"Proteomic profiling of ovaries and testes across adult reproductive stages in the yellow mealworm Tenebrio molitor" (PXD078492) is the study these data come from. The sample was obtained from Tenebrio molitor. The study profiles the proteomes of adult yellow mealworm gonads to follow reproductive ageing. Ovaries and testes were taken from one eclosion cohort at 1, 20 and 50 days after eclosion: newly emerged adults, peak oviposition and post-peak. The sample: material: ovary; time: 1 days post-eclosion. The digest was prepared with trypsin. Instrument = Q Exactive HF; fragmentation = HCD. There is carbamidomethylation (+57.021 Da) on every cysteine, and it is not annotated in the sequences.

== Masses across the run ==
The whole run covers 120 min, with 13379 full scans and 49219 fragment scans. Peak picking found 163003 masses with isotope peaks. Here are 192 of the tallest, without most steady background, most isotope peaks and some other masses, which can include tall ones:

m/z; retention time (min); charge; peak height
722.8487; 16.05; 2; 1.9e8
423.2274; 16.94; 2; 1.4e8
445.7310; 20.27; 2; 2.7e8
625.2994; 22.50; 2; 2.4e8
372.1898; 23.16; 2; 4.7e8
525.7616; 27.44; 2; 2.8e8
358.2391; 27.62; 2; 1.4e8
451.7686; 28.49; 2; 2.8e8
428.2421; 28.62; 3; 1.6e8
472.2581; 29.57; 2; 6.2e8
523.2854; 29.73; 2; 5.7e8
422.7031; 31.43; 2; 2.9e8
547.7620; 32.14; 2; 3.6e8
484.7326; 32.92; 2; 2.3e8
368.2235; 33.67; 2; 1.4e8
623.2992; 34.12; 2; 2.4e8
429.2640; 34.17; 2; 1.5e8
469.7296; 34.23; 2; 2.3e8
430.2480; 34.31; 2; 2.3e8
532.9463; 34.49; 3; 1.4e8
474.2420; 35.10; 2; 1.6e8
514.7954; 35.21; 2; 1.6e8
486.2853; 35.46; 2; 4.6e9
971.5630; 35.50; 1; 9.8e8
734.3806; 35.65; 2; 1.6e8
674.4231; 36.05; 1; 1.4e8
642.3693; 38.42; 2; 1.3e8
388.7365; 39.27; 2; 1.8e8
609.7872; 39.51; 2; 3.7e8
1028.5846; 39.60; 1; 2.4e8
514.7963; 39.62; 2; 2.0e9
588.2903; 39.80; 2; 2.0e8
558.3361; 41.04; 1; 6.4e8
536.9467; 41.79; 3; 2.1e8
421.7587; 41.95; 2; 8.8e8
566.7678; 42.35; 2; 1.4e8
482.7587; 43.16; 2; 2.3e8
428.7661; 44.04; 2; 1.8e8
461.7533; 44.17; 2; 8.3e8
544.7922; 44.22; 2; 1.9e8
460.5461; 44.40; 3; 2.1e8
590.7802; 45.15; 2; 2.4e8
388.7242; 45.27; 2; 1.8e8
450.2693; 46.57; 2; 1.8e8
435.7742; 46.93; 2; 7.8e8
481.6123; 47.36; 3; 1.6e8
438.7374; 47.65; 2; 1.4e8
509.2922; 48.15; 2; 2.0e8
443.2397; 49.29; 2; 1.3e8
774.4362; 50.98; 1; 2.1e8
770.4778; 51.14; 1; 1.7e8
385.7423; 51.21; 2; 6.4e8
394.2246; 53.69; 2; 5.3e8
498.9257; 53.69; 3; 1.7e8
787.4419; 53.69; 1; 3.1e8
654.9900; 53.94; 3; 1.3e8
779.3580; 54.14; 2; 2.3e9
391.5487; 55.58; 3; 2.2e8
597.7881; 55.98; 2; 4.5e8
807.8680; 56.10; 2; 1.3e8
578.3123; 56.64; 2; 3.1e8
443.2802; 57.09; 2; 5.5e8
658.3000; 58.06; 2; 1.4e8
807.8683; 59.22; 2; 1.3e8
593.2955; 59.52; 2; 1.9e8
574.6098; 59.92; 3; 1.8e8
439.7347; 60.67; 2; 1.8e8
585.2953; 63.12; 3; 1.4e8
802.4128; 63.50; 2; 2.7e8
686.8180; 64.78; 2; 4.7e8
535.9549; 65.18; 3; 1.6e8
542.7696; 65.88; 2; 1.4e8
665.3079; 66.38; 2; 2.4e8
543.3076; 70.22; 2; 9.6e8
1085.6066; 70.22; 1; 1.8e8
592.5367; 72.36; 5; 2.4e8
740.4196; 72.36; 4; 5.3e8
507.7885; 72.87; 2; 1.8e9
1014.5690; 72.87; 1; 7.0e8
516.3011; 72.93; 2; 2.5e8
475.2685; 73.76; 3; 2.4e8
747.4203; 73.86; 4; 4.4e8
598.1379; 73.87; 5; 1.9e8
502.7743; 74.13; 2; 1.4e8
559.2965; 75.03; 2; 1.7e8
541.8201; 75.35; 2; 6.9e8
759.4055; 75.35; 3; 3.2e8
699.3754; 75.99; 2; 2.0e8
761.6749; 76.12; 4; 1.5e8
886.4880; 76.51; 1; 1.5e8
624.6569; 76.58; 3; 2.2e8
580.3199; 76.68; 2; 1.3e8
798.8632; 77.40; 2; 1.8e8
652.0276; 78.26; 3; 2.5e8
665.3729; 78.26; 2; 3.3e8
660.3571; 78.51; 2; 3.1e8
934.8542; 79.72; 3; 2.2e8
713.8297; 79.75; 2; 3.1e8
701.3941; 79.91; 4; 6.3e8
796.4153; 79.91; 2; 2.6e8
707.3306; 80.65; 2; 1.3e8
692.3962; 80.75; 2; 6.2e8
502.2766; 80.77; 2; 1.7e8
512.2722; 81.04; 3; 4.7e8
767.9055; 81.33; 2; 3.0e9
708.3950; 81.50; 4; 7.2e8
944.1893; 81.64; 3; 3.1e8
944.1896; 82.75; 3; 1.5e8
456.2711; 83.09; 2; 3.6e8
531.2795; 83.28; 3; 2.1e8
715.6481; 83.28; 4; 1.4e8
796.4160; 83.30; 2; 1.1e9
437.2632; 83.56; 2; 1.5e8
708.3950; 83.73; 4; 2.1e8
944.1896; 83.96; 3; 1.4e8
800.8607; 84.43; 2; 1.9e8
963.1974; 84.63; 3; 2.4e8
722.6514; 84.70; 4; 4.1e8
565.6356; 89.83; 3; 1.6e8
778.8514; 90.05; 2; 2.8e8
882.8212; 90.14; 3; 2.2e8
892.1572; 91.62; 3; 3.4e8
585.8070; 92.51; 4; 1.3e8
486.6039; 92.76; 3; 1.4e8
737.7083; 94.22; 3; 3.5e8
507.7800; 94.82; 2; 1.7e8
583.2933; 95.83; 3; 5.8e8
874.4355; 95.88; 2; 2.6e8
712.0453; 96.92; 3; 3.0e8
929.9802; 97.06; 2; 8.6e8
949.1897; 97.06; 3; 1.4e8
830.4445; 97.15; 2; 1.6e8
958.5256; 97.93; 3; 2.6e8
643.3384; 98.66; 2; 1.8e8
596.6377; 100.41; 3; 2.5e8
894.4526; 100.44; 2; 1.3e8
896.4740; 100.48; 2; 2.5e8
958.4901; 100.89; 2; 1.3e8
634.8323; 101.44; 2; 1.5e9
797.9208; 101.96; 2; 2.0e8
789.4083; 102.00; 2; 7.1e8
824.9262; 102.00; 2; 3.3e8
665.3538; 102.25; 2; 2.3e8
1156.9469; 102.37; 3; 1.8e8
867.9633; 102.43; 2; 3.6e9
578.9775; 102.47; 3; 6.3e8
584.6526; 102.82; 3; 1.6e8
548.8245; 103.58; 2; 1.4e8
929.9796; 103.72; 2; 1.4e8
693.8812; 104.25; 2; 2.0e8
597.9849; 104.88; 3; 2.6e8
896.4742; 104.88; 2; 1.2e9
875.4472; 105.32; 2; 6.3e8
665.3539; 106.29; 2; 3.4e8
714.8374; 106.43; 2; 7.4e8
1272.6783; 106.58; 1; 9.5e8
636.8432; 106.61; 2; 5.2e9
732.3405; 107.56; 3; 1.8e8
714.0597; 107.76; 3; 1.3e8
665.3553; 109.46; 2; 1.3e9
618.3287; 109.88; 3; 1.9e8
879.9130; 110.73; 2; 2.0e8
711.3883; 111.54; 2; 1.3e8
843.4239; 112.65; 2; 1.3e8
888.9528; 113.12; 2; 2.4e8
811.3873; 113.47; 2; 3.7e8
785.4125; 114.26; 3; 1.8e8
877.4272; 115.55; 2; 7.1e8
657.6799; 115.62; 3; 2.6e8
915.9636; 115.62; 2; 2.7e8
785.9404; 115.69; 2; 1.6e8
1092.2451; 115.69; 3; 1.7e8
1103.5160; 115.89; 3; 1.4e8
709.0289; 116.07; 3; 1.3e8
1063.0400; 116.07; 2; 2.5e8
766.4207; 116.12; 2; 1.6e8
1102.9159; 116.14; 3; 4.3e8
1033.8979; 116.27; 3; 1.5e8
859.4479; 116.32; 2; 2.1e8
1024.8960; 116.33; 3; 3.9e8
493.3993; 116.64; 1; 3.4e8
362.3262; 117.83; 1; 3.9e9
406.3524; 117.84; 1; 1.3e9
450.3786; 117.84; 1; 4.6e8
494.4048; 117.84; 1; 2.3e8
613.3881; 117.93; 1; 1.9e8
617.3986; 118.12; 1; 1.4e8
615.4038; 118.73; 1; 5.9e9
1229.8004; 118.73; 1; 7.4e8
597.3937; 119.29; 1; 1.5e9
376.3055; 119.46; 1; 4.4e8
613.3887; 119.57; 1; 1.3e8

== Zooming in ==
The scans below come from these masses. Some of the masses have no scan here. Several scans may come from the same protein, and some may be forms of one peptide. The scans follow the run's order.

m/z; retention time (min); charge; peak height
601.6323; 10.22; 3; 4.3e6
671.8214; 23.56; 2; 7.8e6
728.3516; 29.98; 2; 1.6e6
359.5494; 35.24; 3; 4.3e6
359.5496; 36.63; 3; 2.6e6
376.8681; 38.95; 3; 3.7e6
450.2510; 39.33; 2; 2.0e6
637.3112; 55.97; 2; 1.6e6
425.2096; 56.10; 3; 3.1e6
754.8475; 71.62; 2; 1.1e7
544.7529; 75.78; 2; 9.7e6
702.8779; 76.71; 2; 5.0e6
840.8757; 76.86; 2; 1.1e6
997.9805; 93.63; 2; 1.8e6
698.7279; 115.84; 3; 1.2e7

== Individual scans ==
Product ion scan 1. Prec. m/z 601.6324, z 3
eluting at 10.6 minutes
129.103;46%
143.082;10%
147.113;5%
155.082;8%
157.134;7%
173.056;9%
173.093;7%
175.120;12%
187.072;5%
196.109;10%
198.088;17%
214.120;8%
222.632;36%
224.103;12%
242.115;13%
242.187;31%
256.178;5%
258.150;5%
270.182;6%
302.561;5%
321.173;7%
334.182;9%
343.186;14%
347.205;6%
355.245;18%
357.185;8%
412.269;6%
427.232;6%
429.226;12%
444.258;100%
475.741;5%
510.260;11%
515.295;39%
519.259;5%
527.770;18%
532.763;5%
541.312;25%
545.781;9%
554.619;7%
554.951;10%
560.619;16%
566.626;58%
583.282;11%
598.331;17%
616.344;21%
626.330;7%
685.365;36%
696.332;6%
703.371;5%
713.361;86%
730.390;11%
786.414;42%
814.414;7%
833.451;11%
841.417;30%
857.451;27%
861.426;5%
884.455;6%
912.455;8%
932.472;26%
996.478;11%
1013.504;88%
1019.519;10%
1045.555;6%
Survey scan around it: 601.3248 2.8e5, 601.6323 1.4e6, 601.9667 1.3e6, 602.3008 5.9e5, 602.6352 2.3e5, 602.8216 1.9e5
Best candidate: unassigned

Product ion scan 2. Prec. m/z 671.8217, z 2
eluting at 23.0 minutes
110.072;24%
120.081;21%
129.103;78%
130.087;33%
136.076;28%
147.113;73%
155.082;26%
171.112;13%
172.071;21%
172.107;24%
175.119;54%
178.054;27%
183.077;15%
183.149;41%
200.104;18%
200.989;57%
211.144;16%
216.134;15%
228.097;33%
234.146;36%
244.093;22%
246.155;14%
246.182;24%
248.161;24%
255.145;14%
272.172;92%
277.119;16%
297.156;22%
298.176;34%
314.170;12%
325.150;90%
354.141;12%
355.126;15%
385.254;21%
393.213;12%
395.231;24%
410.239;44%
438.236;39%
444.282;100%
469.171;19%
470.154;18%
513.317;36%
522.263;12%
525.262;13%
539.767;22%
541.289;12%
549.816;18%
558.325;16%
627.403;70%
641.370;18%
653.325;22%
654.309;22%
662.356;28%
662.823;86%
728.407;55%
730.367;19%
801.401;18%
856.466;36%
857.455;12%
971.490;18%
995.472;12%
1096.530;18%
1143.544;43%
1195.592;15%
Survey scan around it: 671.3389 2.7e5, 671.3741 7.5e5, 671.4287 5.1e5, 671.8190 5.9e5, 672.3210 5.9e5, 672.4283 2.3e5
Best candidate: QAGDDQSQGAIPR
How sure: almost certain
Could also be: none found
Source protein: Uncharacterized protein (GEV33_007797, A0A8J6HIJ5)
Assigned peaks: {"a2": 172.107, "y1": 175.119, "b2-NH3": 183.077, "b2": 200.104, "int. AGD": 244.093, "y2-NH3": 255.145, "y2": 272.172, "b4-H2O": 354.141, "b4-NH3": 355.126, "y3": 385.254, "b5-H2O": 469.171, "b5-NH3": 470.154, "y5": 513.317, "y6": 641.370, "parent-H2O²⁺": 662.823, "y7": 728.407, "y8": 856.466, "y9": 971.490, "y11": 1143.544}

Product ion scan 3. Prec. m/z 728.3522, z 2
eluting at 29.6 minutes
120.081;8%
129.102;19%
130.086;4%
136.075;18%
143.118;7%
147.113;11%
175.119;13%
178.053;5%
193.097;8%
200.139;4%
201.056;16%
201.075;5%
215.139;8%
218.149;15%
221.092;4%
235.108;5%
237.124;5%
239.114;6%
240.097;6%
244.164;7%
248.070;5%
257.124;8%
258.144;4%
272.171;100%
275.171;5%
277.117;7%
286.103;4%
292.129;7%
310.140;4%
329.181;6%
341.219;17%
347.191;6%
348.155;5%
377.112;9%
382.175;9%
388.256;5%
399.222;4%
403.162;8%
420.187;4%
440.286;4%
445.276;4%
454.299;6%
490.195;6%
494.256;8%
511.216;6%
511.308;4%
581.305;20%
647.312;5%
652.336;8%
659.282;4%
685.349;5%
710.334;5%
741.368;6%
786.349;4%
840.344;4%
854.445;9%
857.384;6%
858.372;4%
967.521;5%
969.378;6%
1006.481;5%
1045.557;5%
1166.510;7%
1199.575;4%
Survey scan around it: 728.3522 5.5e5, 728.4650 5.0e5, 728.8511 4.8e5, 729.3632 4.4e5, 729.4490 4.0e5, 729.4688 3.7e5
Best candidate: QQYQQQAPPDPR
How sure: almost certain
Could also be: none found
Source protein: Uncharacterized protein (GEV33_007797, A0A8J6HIJ5)
Assigned peaks: {"imm. Y": 136.075, "y1": 175.119, "b2-H2O": 239.114, "b2-NH3": 240.097, "b2": 257.124, "y2": 272.171, "int. QY": 292.129, "int. PPD": 310.140, "b3-NH3": 403.162, "b3": 420.187, "y5": 581.305, "y6": 652.336, "b5-NH3": 659.282, "b6-H2O": 786.349, "b7-H2O": 857.384, "b7-NH3": 858.372, "b10-H2O": 1166.510, "y10": 1199.575}

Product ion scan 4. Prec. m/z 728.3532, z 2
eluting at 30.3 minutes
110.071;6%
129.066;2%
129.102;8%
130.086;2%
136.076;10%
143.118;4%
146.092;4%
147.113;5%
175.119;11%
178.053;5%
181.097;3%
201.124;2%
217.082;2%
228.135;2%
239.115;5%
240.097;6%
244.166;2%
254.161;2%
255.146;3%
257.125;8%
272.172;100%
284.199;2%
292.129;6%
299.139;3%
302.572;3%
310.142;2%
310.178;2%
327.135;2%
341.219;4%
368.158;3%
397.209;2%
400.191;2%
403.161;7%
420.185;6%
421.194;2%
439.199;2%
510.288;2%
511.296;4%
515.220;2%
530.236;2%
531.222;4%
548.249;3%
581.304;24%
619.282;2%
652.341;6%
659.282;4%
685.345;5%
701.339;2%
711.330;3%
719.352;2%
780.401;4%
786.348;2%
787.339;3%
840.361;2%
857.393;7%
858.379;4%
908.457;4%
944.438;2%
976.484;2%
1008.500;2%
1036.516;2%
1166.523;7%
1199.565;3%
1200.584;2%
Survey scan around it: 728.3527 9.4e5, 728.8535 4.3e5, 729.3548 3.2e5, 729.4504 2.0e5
Same precursor as scan 3. Shared peaks include that scan's b2, b3, y1, y2, y5 and y6.
Best candidate: QQYQQQAPPDPR
How sure: almost certain
Could also be: none found
Source protein: Uncharacterized protein (GEV33_007797, A0A8J6HIJ5)
Assigned peaks: {"imm. Y": 136.076, "y1": 175.119, "b2-H2O": 239.115, "b2-NH3": 240.097, "y2-H2O": 254.161, "y2-NH3": 255.146, "b2": 257.125, "y2": 272.172, "int. QY": 292.129, "int. PPD": 310.142, "b3-NH3": 403.161, "b3": 420.185, "b4-H2O": 530.236, "b4-NH3": 531.222, "b4": 548.249, "y5": 581.304, "y6": 652.341, "b5-NH3": 659.282, "parent-H2O²⁺": 719.352, "y7": 780.401, "b6-H2O": 786.348, "b6-NH3": 787.339, "b7-H2O": 857.393, "b7-NH3": 858.379, "y8": 908.457, "y9": 1036.516, "b10-H2O": 1166.523}

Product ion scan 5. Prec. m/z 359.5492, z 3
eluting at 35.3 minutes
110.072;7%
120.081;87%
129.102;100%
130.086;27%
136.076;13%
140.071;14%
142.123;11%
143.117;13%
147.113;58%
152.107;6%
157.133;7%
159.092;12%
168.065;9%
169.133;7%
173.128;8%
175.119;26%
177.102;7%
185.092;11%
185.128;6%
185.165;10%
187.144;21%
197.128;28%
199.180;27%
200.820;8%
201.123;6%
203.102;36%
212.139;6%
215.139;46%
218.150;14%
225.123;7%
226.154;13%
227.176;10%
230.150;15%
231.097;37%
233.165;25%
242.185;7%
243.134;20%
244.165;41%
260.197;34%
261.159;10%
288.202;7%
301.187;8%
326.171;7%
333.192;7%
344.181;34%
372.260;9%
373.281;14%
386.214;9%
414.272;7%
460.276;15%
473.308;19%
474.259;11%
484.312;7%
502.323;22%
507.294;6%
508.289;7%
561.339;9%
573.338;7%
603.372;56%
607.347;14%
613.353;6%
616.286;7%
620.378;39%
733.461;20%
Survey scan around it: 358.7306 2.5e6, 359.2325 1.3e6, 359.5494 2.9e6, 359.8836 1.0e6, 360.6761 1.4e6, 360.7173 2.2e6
Best candidate: TEILFTKPK
How sure: almost certain
Could also be: none found
Source protein: Uncharacterized protein (GEV33_007797, A0A8J6HIJ5)
Assigned peaks: {"imm. F": 120.081, "y1-H2O": 129.102, "y1-NH3": 130.086, "y1": 147.113, "a2": 203.102, "y2-H2O": 226.154, "b2": 231.097, "y2": 244.165, "b3-H2O": 326.171, "b3": 344.181, "y3": 372.260, "y4": 473.308, "y5": 620.378, "y6": 733.461}

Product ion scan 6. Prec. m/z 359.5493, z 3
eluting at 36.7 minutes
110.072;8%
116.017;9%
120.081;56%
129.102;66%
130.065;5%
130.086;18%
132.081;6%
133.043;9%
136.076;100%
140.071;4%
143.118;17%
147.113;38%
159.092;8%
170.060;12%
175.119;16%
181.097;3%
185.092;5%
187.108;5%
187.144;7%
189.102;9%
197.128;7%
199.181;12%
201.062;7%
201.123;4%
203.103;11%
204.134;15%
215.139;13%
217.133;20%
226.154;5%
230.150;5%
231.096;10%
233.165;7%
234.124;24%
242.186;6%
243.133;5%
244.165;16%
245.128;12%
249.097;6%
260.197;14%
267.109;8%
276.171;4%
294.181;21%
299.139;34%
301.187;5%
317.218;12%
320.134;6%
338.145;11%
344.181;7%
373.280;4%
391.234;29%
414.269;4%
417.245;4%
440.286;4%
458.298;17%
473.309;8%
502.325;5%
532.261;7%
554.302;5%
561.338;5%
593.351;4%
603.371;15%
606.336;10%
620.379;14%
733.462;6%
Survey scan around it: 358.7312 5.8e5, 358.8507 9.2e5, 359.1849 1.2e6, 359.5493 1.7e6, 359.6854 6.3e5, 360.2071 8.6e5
Same precursor as scan 5. The peaks in common include scan 5's b2, b3, y1, y2, y4, y5 and y6.
Best candidate: TEILFTKPK
How sure: almost certain
Could also be: none found
Source protein: Uncharacterized protein (GEV33_007797, A0A8J6HIJ5)
Assigned peaks: {"imm. F": 120.081, "y1-H2O": 129.102, "y1-NH3": 130.086, "y1": 147.113, "a2": 203.103, "y2-H2O": 226.154, "b2": 231.096, "y2": 244.165, "b3": 344.181, "b7²⁺": 417.245, "y4": 473.309, "y5": 620.379, "y6": 733.462}

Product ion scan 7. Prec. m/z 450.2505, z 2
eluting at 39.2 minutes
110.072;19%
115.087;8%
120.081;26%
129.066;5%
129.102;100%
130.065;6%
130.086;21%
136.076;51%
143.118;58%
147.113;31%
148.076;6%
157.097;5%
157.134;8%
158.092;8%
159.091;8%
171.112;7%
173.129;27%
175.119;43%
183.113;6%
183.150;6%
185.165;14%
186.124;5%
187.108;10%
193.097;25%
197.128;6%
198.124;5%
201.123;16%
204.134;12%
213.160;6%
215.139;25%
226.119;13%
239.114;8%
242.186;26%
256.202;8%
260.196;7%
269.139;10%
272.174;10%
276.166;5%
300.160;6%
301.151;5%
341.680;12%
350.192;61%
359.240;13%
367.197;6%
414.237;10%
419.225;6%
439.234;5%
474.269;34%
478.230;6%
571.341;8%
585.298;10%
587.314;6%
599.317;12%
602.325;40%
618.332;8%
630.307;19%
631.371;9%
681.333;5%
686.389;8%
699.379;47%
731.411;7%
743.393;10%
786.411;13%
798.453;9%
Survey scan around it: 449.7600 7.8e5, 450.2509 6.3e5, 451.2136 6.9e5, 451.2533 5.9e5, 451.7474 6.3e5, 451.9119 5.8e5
Best candidate: ISPQDIAR
How sure: almost certain
Could also be: none found
Source protein: PCI domain-containing protein (GEV33_012549, A0A8J6H9J6)
Assigned peaks: {"y1-NH3": 158.092, "a2": 173.129, "y1": 175.119, "b2-H2O": 183.113, "b2": 201.123, "y6-NH3²⁺": 341.680, "y6²⁺": 350.192, "y3": 359.240, "y4": 474.269, "y5-NH3": 585.298, "y5": 602.325, "y6": 699.379, "y7": 786.411}

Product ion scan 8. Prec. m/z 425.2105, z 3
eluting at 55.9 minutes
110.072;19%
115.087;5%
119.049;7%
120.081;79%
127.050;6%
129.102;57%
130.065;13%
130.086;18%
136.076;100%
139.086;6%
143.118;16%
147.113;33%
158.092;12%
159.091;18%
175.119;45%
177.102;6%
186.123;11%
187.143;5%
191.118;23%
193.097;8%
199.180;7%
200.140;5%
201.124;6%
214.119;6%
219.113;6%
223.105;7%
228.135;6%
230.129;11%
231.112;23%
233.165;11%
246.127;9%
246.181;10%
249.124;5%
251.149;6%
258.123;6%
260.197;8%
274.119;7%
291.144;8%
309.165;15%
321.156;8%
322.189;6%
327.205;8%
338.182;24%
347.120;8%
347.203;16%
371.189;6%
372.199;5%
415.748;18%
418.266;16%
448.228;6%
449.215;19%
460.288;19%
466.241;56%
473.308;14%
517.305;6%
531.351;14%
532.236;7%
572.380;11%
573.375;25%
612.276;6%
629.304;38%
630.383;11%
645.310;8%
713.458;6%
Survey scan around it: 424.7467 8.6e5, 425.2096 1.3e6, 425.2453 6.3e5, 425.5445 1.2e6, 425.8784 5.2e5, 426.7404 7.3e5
Best candidate: GKWCLYQYR
How sure: almost certain
Could also be: none found
Source protein: Uncharacterized protein (GEV33_007797, A0A8J6HIJ5)
Assigned peaks: {"imm. Y": 136.076, "y1-NH3": 158.092, "imm. W": 159.091, "y1": 175.119, "b2": 186.123, "y2-NH3": 321.156, "y2": 338.182, "b3": 372.199, "y3-H2O": 448.228, "y3-NH3": 449.215, "y3": 466.241, "b4": 532.236, "y4-NH3": 612.276, "y4": 629.304, "b5": 645.310}

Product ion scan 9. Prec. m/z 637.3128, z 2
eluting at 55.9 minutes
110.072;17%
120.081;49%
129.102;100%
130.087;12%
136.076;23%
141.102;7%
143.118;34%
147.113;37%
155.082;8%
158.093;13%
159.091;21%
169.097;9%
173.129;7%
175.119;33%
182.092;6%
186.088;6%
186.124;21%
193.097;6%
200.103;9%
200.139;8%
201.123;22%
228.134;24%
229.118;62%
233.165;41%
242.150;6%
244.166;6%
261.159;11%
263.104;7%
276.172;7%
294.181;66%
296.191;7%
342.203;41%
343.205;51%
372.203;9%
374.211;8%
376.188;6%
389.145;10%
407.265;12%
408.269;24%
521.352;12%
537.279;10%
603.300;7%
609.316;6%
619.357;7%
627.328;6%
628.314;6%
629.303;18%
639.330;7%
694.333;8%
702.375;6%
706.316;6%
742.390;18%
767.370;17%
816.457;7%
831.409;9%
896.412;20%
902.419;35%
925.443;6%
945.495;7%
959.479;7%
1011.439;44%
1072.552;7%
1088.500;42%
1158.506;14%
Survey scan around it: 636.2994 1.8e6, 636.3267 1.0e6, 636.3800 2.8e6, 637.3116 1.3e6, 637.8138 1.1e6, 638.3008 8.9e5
The same neutral mass as scan 8, in a different charge state and at about the same time. Recurring here: that scan's b2, b3, y1 and y4.
Best candidate: GKWCLYQYR
How sure: almost certain
Could also be: none found
Source protein: Uncharacterized protein (GEV33_007797, A0A8J6HIJ5)
Assigned peaks: {"imm. Y": 136.076, "y1-NH3": 158.093, "imm. W": 159.091, "b2-NH3": 169.097, "y1": 175.119, "b2": 186.124, "b3": 372.203, "y4": 629.303, "y5": 742.390, "y6": 902.419, "y7": 1088.500}

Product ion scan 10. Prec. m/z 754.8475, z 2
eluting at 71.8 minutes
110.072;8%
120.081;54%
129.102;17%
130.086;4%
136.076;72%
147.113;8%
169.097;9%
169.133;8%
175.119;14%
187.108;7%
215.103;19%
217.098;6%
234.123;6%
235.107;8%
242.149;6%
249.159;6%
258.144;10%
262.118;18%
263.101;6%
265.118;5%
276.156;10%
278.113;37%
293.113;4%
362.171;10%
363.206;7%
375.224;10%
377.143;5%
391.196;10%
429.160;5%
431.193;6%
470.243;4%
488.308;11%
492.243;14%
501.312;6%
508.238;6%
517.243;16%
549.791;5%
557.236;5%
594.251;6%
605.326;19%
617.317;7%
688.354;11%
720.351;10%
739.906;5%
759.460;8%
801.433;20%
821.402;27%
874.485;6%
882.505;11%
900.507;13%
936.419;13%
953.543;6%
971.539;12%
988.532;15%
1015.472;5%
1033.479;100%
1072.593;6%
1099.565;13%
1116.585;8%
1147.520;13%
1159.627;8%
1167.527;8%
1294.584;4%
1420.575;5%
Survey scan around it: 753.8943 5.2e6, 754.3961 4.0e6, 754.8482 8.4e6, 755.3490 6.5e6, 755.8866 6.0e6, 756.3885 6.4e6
Best candidate: VDFNPDTDITSER
How sure: almost certain
Could also be: none found
Source protein: Uncharacterized protein (GEV33_007797, A0A8J6HIJ5)
Assigned peaks: {"imm. F": 120.081, "y1": 175.119, "a2": 187.108, "b2": 215.103, "int. FN-CO": 234.123, "int. DF-CO": 235.107, "int. FN": 262.118, "int. DF": 263.101, "b3": 362.171, "int. DFN": 377.143, "y3": 391.196, "int. PDTD": 429.160, "y4": 492.243, "y9-H2O²⁺": 508.238, "y9²⁺": 517.243, "y5": 605.326, "y6": 720.351, "y7": 821.402, "y8": 936.419, "y9-H2O": 1015.472, "y9": 1033.479, "y10": 1147.520, "y11": 1294.584}

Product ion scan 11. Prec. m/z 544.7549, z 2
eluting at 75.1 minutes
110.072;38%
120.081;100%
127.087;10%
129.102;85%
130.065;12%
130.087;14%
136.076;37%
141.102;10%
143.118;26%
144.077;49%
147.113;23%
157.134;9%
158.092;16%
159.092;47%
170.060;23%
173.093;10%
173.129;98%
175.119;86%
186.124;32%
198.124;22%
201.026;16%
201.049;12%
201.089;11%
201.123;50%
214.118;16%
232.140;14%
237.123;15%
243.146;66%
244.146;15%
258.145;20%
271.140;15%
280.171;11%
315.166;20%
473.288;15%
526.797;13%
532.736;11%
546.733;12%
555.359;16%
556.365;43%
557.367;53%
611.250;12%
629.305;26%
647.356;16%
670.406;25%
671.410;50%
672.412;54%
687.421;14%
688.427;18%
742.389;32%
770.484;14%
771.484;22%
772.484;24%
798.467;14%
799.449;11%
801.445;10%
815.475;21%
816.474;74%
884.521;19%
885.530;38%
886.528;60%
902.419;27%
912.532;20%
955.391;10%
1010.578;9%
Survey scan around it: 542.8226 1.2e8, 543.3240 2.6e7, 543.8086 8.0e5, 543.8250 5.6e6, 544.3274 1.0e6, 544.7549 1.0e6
Compared with scan 9, this peptide measures about 185.12 Da lighter. Recurring here: that scan's y1, y4, y5 and y6.
Best candidate: WCLYQYR
How sure: highly likely
Could also be: none found
Source protein: Uncharacterized protein (GEV33_007797, A0A8J6HIJ5)
Assigned peaks: {"imm. Y": 136.076, "y1-NH3": 158.092, "imm. W": 159.092, "y1": 175.119, "y4": 629.305, "y5": 742.389, "y6": 902.419}

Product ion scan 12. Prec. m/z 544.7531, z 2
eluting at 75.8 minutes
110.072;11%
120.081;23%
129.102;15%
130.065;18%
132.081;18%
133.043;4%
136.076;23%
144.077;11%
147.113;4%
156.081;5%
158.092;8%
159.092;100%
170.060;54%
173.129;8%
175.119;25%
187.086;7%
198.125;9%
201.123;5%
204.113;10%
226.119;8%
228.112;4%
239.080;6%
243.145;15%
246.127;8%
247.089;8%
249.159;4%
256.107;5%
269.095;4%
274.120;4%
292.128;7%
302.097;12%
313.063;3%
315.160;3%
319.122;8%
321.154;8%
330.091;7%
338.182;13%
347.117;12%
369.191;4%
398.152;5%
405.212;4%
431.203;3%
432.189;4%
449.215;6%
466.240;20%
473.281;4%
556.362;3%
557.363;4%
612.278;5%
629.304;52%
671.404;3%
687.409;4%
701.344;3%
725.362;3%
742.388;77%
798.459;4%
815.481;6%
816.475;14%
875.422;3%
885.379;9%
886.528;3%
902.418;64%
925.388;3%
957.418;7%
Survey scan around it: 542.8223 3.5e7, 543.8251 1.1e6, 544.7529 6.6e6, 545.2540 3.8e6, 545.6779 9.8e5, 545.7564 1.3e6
The same precursor as scan 11. Shared peaks include that scan's y1, y4, y5 and y6.
Best candidate: WCLYQYR
How sure: almost certain
Could also be: none found
Source protein: Uncharacterized protein (GEV33_007797, A0A8J6HIJ5)
Assigned peaks: {"imm. C(cam)": 133.043, "imm. Y": 136.076, "y1-NH3": 158.092, "imm. W": 159.092, "y1": 175.119, "int. CL-CO": 246.127, "int. CL": 274.120, "int. YQ": 292.128, "a2": 319.122, "y2-NH3": 321.154, "y2": 338.182, "b2": 347.117, "int. LYQ": 405.212, "y3-NH3": 449.215, "y3": 466.240, "y4-NH3": 612.278, "y4": 629.304, "y5-NH3": 725.362, "y5": 742.388, "y6": 902.418}

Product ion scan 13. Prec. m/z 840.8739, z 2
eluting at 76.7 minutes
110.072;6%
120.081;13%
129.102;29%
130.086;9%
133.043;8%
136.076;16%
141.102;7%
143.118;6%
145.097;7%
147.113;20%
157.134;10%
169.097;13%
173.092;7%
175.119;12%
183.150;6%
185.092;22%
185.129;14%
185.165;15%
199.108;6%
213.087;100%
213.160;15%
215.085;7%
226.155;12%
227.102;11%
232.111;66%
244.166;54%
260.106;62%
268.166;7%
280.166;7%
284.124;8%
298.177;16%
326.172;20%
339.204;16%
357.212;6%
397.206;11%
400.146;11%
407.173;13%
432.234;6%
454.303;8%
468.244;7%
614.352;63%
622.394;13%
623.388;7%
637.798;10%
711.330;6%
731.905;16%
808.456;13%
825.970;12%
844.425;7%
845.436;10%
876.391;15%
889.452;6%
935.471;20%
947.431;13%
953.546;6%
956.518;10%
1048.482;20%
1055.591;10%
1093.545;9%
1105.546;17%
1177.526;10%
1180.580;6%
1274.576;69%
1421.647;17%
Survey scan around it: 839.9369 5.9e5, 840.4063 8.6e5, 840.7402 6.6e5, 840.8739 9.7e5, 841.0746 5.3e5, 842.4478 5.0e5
Best candidate: CVFPETASNNEWAR
How sure: almost certain
Could also be: none found
Source protein: PCI domain-containing protein (GEV33_012549, A0A8J6H9J6)
Assigned peaks: {"imm. F": 120.081, "a1": 133.043, "y1": 175.119, "a2": 232.111, "b2": 260.106, "b3": 407.173, "y3": 432.234, "y11²⁺": 637.798, "y12²⁺": 711.330, "y7": 876.391, "y8": 947.431, "y9": 1048.482, "y10": 1177.526, "y11": 1274.576, "y12": 1421.647}

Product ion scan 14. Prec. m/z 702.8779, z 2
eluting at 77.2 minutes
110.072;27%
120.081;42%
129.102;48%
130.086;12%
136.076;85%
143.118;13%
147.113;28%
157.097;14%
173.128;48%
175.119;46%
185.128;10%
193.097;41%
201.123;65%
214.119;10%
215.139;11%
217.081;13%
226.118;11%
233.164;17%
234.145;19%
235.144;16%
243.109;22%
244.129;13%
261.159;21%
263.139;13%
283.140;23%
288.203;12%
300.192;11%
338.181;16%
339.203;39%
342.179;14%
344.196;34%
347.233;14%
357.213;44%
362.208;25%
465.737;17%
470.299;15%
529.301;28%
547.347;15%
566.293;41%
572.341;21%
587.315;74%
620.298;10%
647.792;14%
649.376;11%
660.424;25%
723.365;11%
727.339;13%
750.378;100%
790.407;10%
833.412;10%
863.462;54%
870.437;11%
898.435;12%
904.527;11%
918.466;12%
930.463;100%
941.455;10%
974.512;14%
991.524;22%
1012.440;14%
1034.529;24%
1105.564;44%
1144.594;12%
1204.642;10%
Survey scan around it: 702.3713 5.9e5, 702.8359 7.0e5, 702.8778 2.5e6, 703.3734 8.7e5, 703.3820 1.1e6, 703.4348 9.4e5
Best candidate: SLVNQIYPVSER
How sure: almost certain
Could also be: none found
Source protein: PCI domain-containing protein (GEV33_012549, A0A8J6H9J6)
Assigned peaks: {"imm. Y": 136.076, "a2": 173.128, "y1": 175.119, "b2": 201.123, "b3": 300.192, "int. VNQ": 342.179, "y5": 587.315, "y6": 750.378, "y7": 863.462, "y8": 991.524, "y9": 1105.564, "y10": 1204.642}

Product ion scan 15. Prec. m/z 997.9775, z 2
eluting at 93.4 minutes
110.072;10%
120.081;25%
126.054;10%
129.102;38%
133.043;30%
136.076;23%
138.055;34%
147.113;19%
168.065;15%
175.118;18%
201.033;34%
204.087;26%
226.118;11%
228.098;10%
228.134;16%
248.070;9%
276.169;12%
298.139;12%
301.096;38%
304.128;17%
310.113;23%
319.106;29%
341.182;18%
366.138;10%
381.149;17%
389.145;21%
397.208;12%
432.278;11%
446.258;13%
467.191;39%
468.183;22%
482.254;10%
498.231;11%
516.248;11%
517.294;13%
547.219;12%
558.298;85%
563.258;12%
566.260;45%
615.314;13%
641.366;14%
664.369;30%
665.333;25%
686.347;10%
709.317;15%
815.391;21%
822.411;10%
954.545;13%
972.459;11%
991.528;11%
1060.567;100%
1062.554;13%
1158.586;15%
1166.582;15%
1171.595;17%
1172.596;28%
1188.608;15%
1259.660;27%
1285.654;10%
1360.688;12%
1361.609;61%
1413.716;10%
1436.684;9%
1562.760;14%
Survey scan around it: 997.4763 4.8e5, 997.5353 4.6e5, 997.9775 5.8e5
Best candidate: LNGTFVPTYESCSTAAFK with an M+2 precursor
How sure: about even
Could also be: DICEITACRLEMLNTR (less likely)
More than one peptide fits the precursor and some of the fragments.
Source protein: Choline/carnitine acyltransferase domain-containing protein (GEV33_004538, A0A8J6LEC5), if the peptide is right
Assigned peaks for the leading candidate: {"imm. F": 120.081, "y1-H2O": 129.102, "imm. C(cam)": 133.043, "imm. Y": 136.076, "y1": 147.113, "b2": 228.134, "y2-H2O": 276.169, "b5-NH3": 516.248, "b6-NH3": 615.314, "y12": 1361.609}

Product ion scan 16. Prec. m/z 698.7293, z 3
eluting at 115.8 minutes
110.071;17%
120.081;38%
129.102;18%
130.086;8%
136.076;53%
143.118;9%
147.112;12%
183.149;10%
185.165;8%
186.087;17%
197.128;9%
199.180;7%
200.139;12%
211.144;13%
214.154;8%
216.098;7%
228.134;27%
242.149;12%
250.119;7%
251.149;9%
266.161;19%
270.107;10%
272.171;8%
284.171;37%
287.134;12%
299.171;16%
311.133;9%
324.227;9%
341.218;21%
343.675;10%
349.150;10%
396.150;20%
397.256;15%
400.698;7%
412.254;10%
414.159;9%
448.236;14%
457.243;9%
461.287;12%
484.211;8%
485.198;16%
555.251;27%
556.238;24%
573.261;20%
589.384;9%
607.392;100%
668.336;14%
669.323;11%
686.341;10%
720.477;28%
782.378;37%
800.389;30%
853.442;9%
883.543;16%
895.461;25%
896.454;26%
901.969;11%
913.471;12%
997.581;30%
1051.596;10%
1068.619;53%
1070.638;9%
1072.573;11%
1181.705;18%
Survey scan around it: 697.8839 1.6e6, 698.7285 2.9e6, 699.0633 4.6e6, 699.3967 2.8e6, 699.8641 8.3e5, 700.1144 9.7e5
Best candidate: QGTSGAAINLLANYLPLLHK
How sure: almost certain
Could also be: none found
Source protein: Uncharacterized protein (GEV33_007797, A0A8J6HIJ5)
Assigned peaks: {"imm. H": 110.071, "y1-H2O": 129.102, "y1-NH3": 130.086, "imm. Y": 136.076, "y1": 147.112, "int. LP-CO": 183.149, "b2": 186.087, "int. IN-CO": 200.139, "int. LP": 211.144, "int. SGA": 216.098, "int. IN": 228.134, "int. LH": 251.149, "y2-H2O": 266.161, "b3-NH3": 270.107, "y2": 284.171, "b3": 287.134, "int. AIN": 299.171, "int. LPL": 324.227, "int. INL": 341.218, "int. ANY": 349.150, "y3": 397.256, "int. AINL": 412.254, "b5-NH3": 414.159, "int. PLLH": 461.287, "b6-H2O": 484.211, "b6-NH3": 485.198, "b7-H2O": 555.251, "b7-NH3": 556.238, "b7": 573.261, "y5": 607.392, "b8-H2O": 668.336, "b8-NH3": 669.323, "b8": 686.341, "y6": 720.477, "b9-H2O": 782.378, "b9": 800.389, "y7": 883.543, "b10-H2O": 895.461, "b10-NH3": 896.454, "b10": 913.471, "y8": 997.581, "y9-NH3": 1051.596, "y9": 1068.619, "y10": 1181.705}

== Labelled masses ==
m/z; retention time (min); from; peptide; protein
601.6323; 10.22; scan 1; no label; -
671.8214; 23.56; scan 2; QAGDDQSQGAIPR; Uncharacterized protein (A0A8J6HIJ5)
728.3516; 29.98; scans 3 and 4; QQYQQQAPPDPR; Uncharacterized protein (A0A8J6HIJ5)
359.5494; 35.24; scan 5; TEILFTKPK; Uncharacterized protein (A0A8J6HIJ5)
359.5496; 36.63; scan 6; TEILFTKPK; Uncharacterized protein (A0A8J6HIJ5)
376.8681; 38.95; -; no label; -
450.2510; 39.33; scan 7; ISPQDIAR; PCI domain-containing protein (A0A8J6H9J6)
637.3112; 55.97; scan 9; GKWCLYQYR; Uncharacterized protein (A0A8J6HIJ5)
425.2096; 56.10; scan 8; GKWCLYQYR; Uncharacterized protein (A0A8J6HIJ5)
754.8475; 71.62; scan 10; VDFNPDTDITSER; Uncharacterized protein (A0A8J6HIJ5)
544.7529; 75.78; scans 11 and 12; WCLYQYR; Uncharacterized protein (A0A8J6HIJ5)
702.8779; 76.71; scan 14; SLVNQIYPVSER; PCI domain-containing protein (A0A8J6H9J6)
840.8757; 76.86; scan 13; CVFPETASNNEWAR; PCI domain-containing protein (A0A8J6H9J6)
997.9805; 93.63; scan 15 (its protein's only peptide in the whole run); LNGTFVPTYESCSTAAFK with an M+2 precursor (only a guess); Choline/carnitine acyltransferase domain-containing protein (A0A8J6LEC5), if the peptide is right (rests on one peptide)
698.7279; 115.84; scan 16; QGTSGAAINLLANYLPLLHK; Uncharacterized protein (A0A8J6HIJ5)

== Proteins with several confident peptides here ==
- Scans 2, 3, 4, 5, 6, 8, 9, 10, 11, 12 and 16: 7 peptides of Uncharacterized protein (GEV33_007797, A0A8J6HIJ5). These scans cover residues 35-46, 88-100, 132-140 and 146-187 of its 215 residues.
- Scans 7, 13 and 14: 3 peptides of PCI domain-containing protein (GEV33_012549, A0A8J6H9J6). These scans cover residues 158-169, 312-325 and 455-462 of its 1449 residues.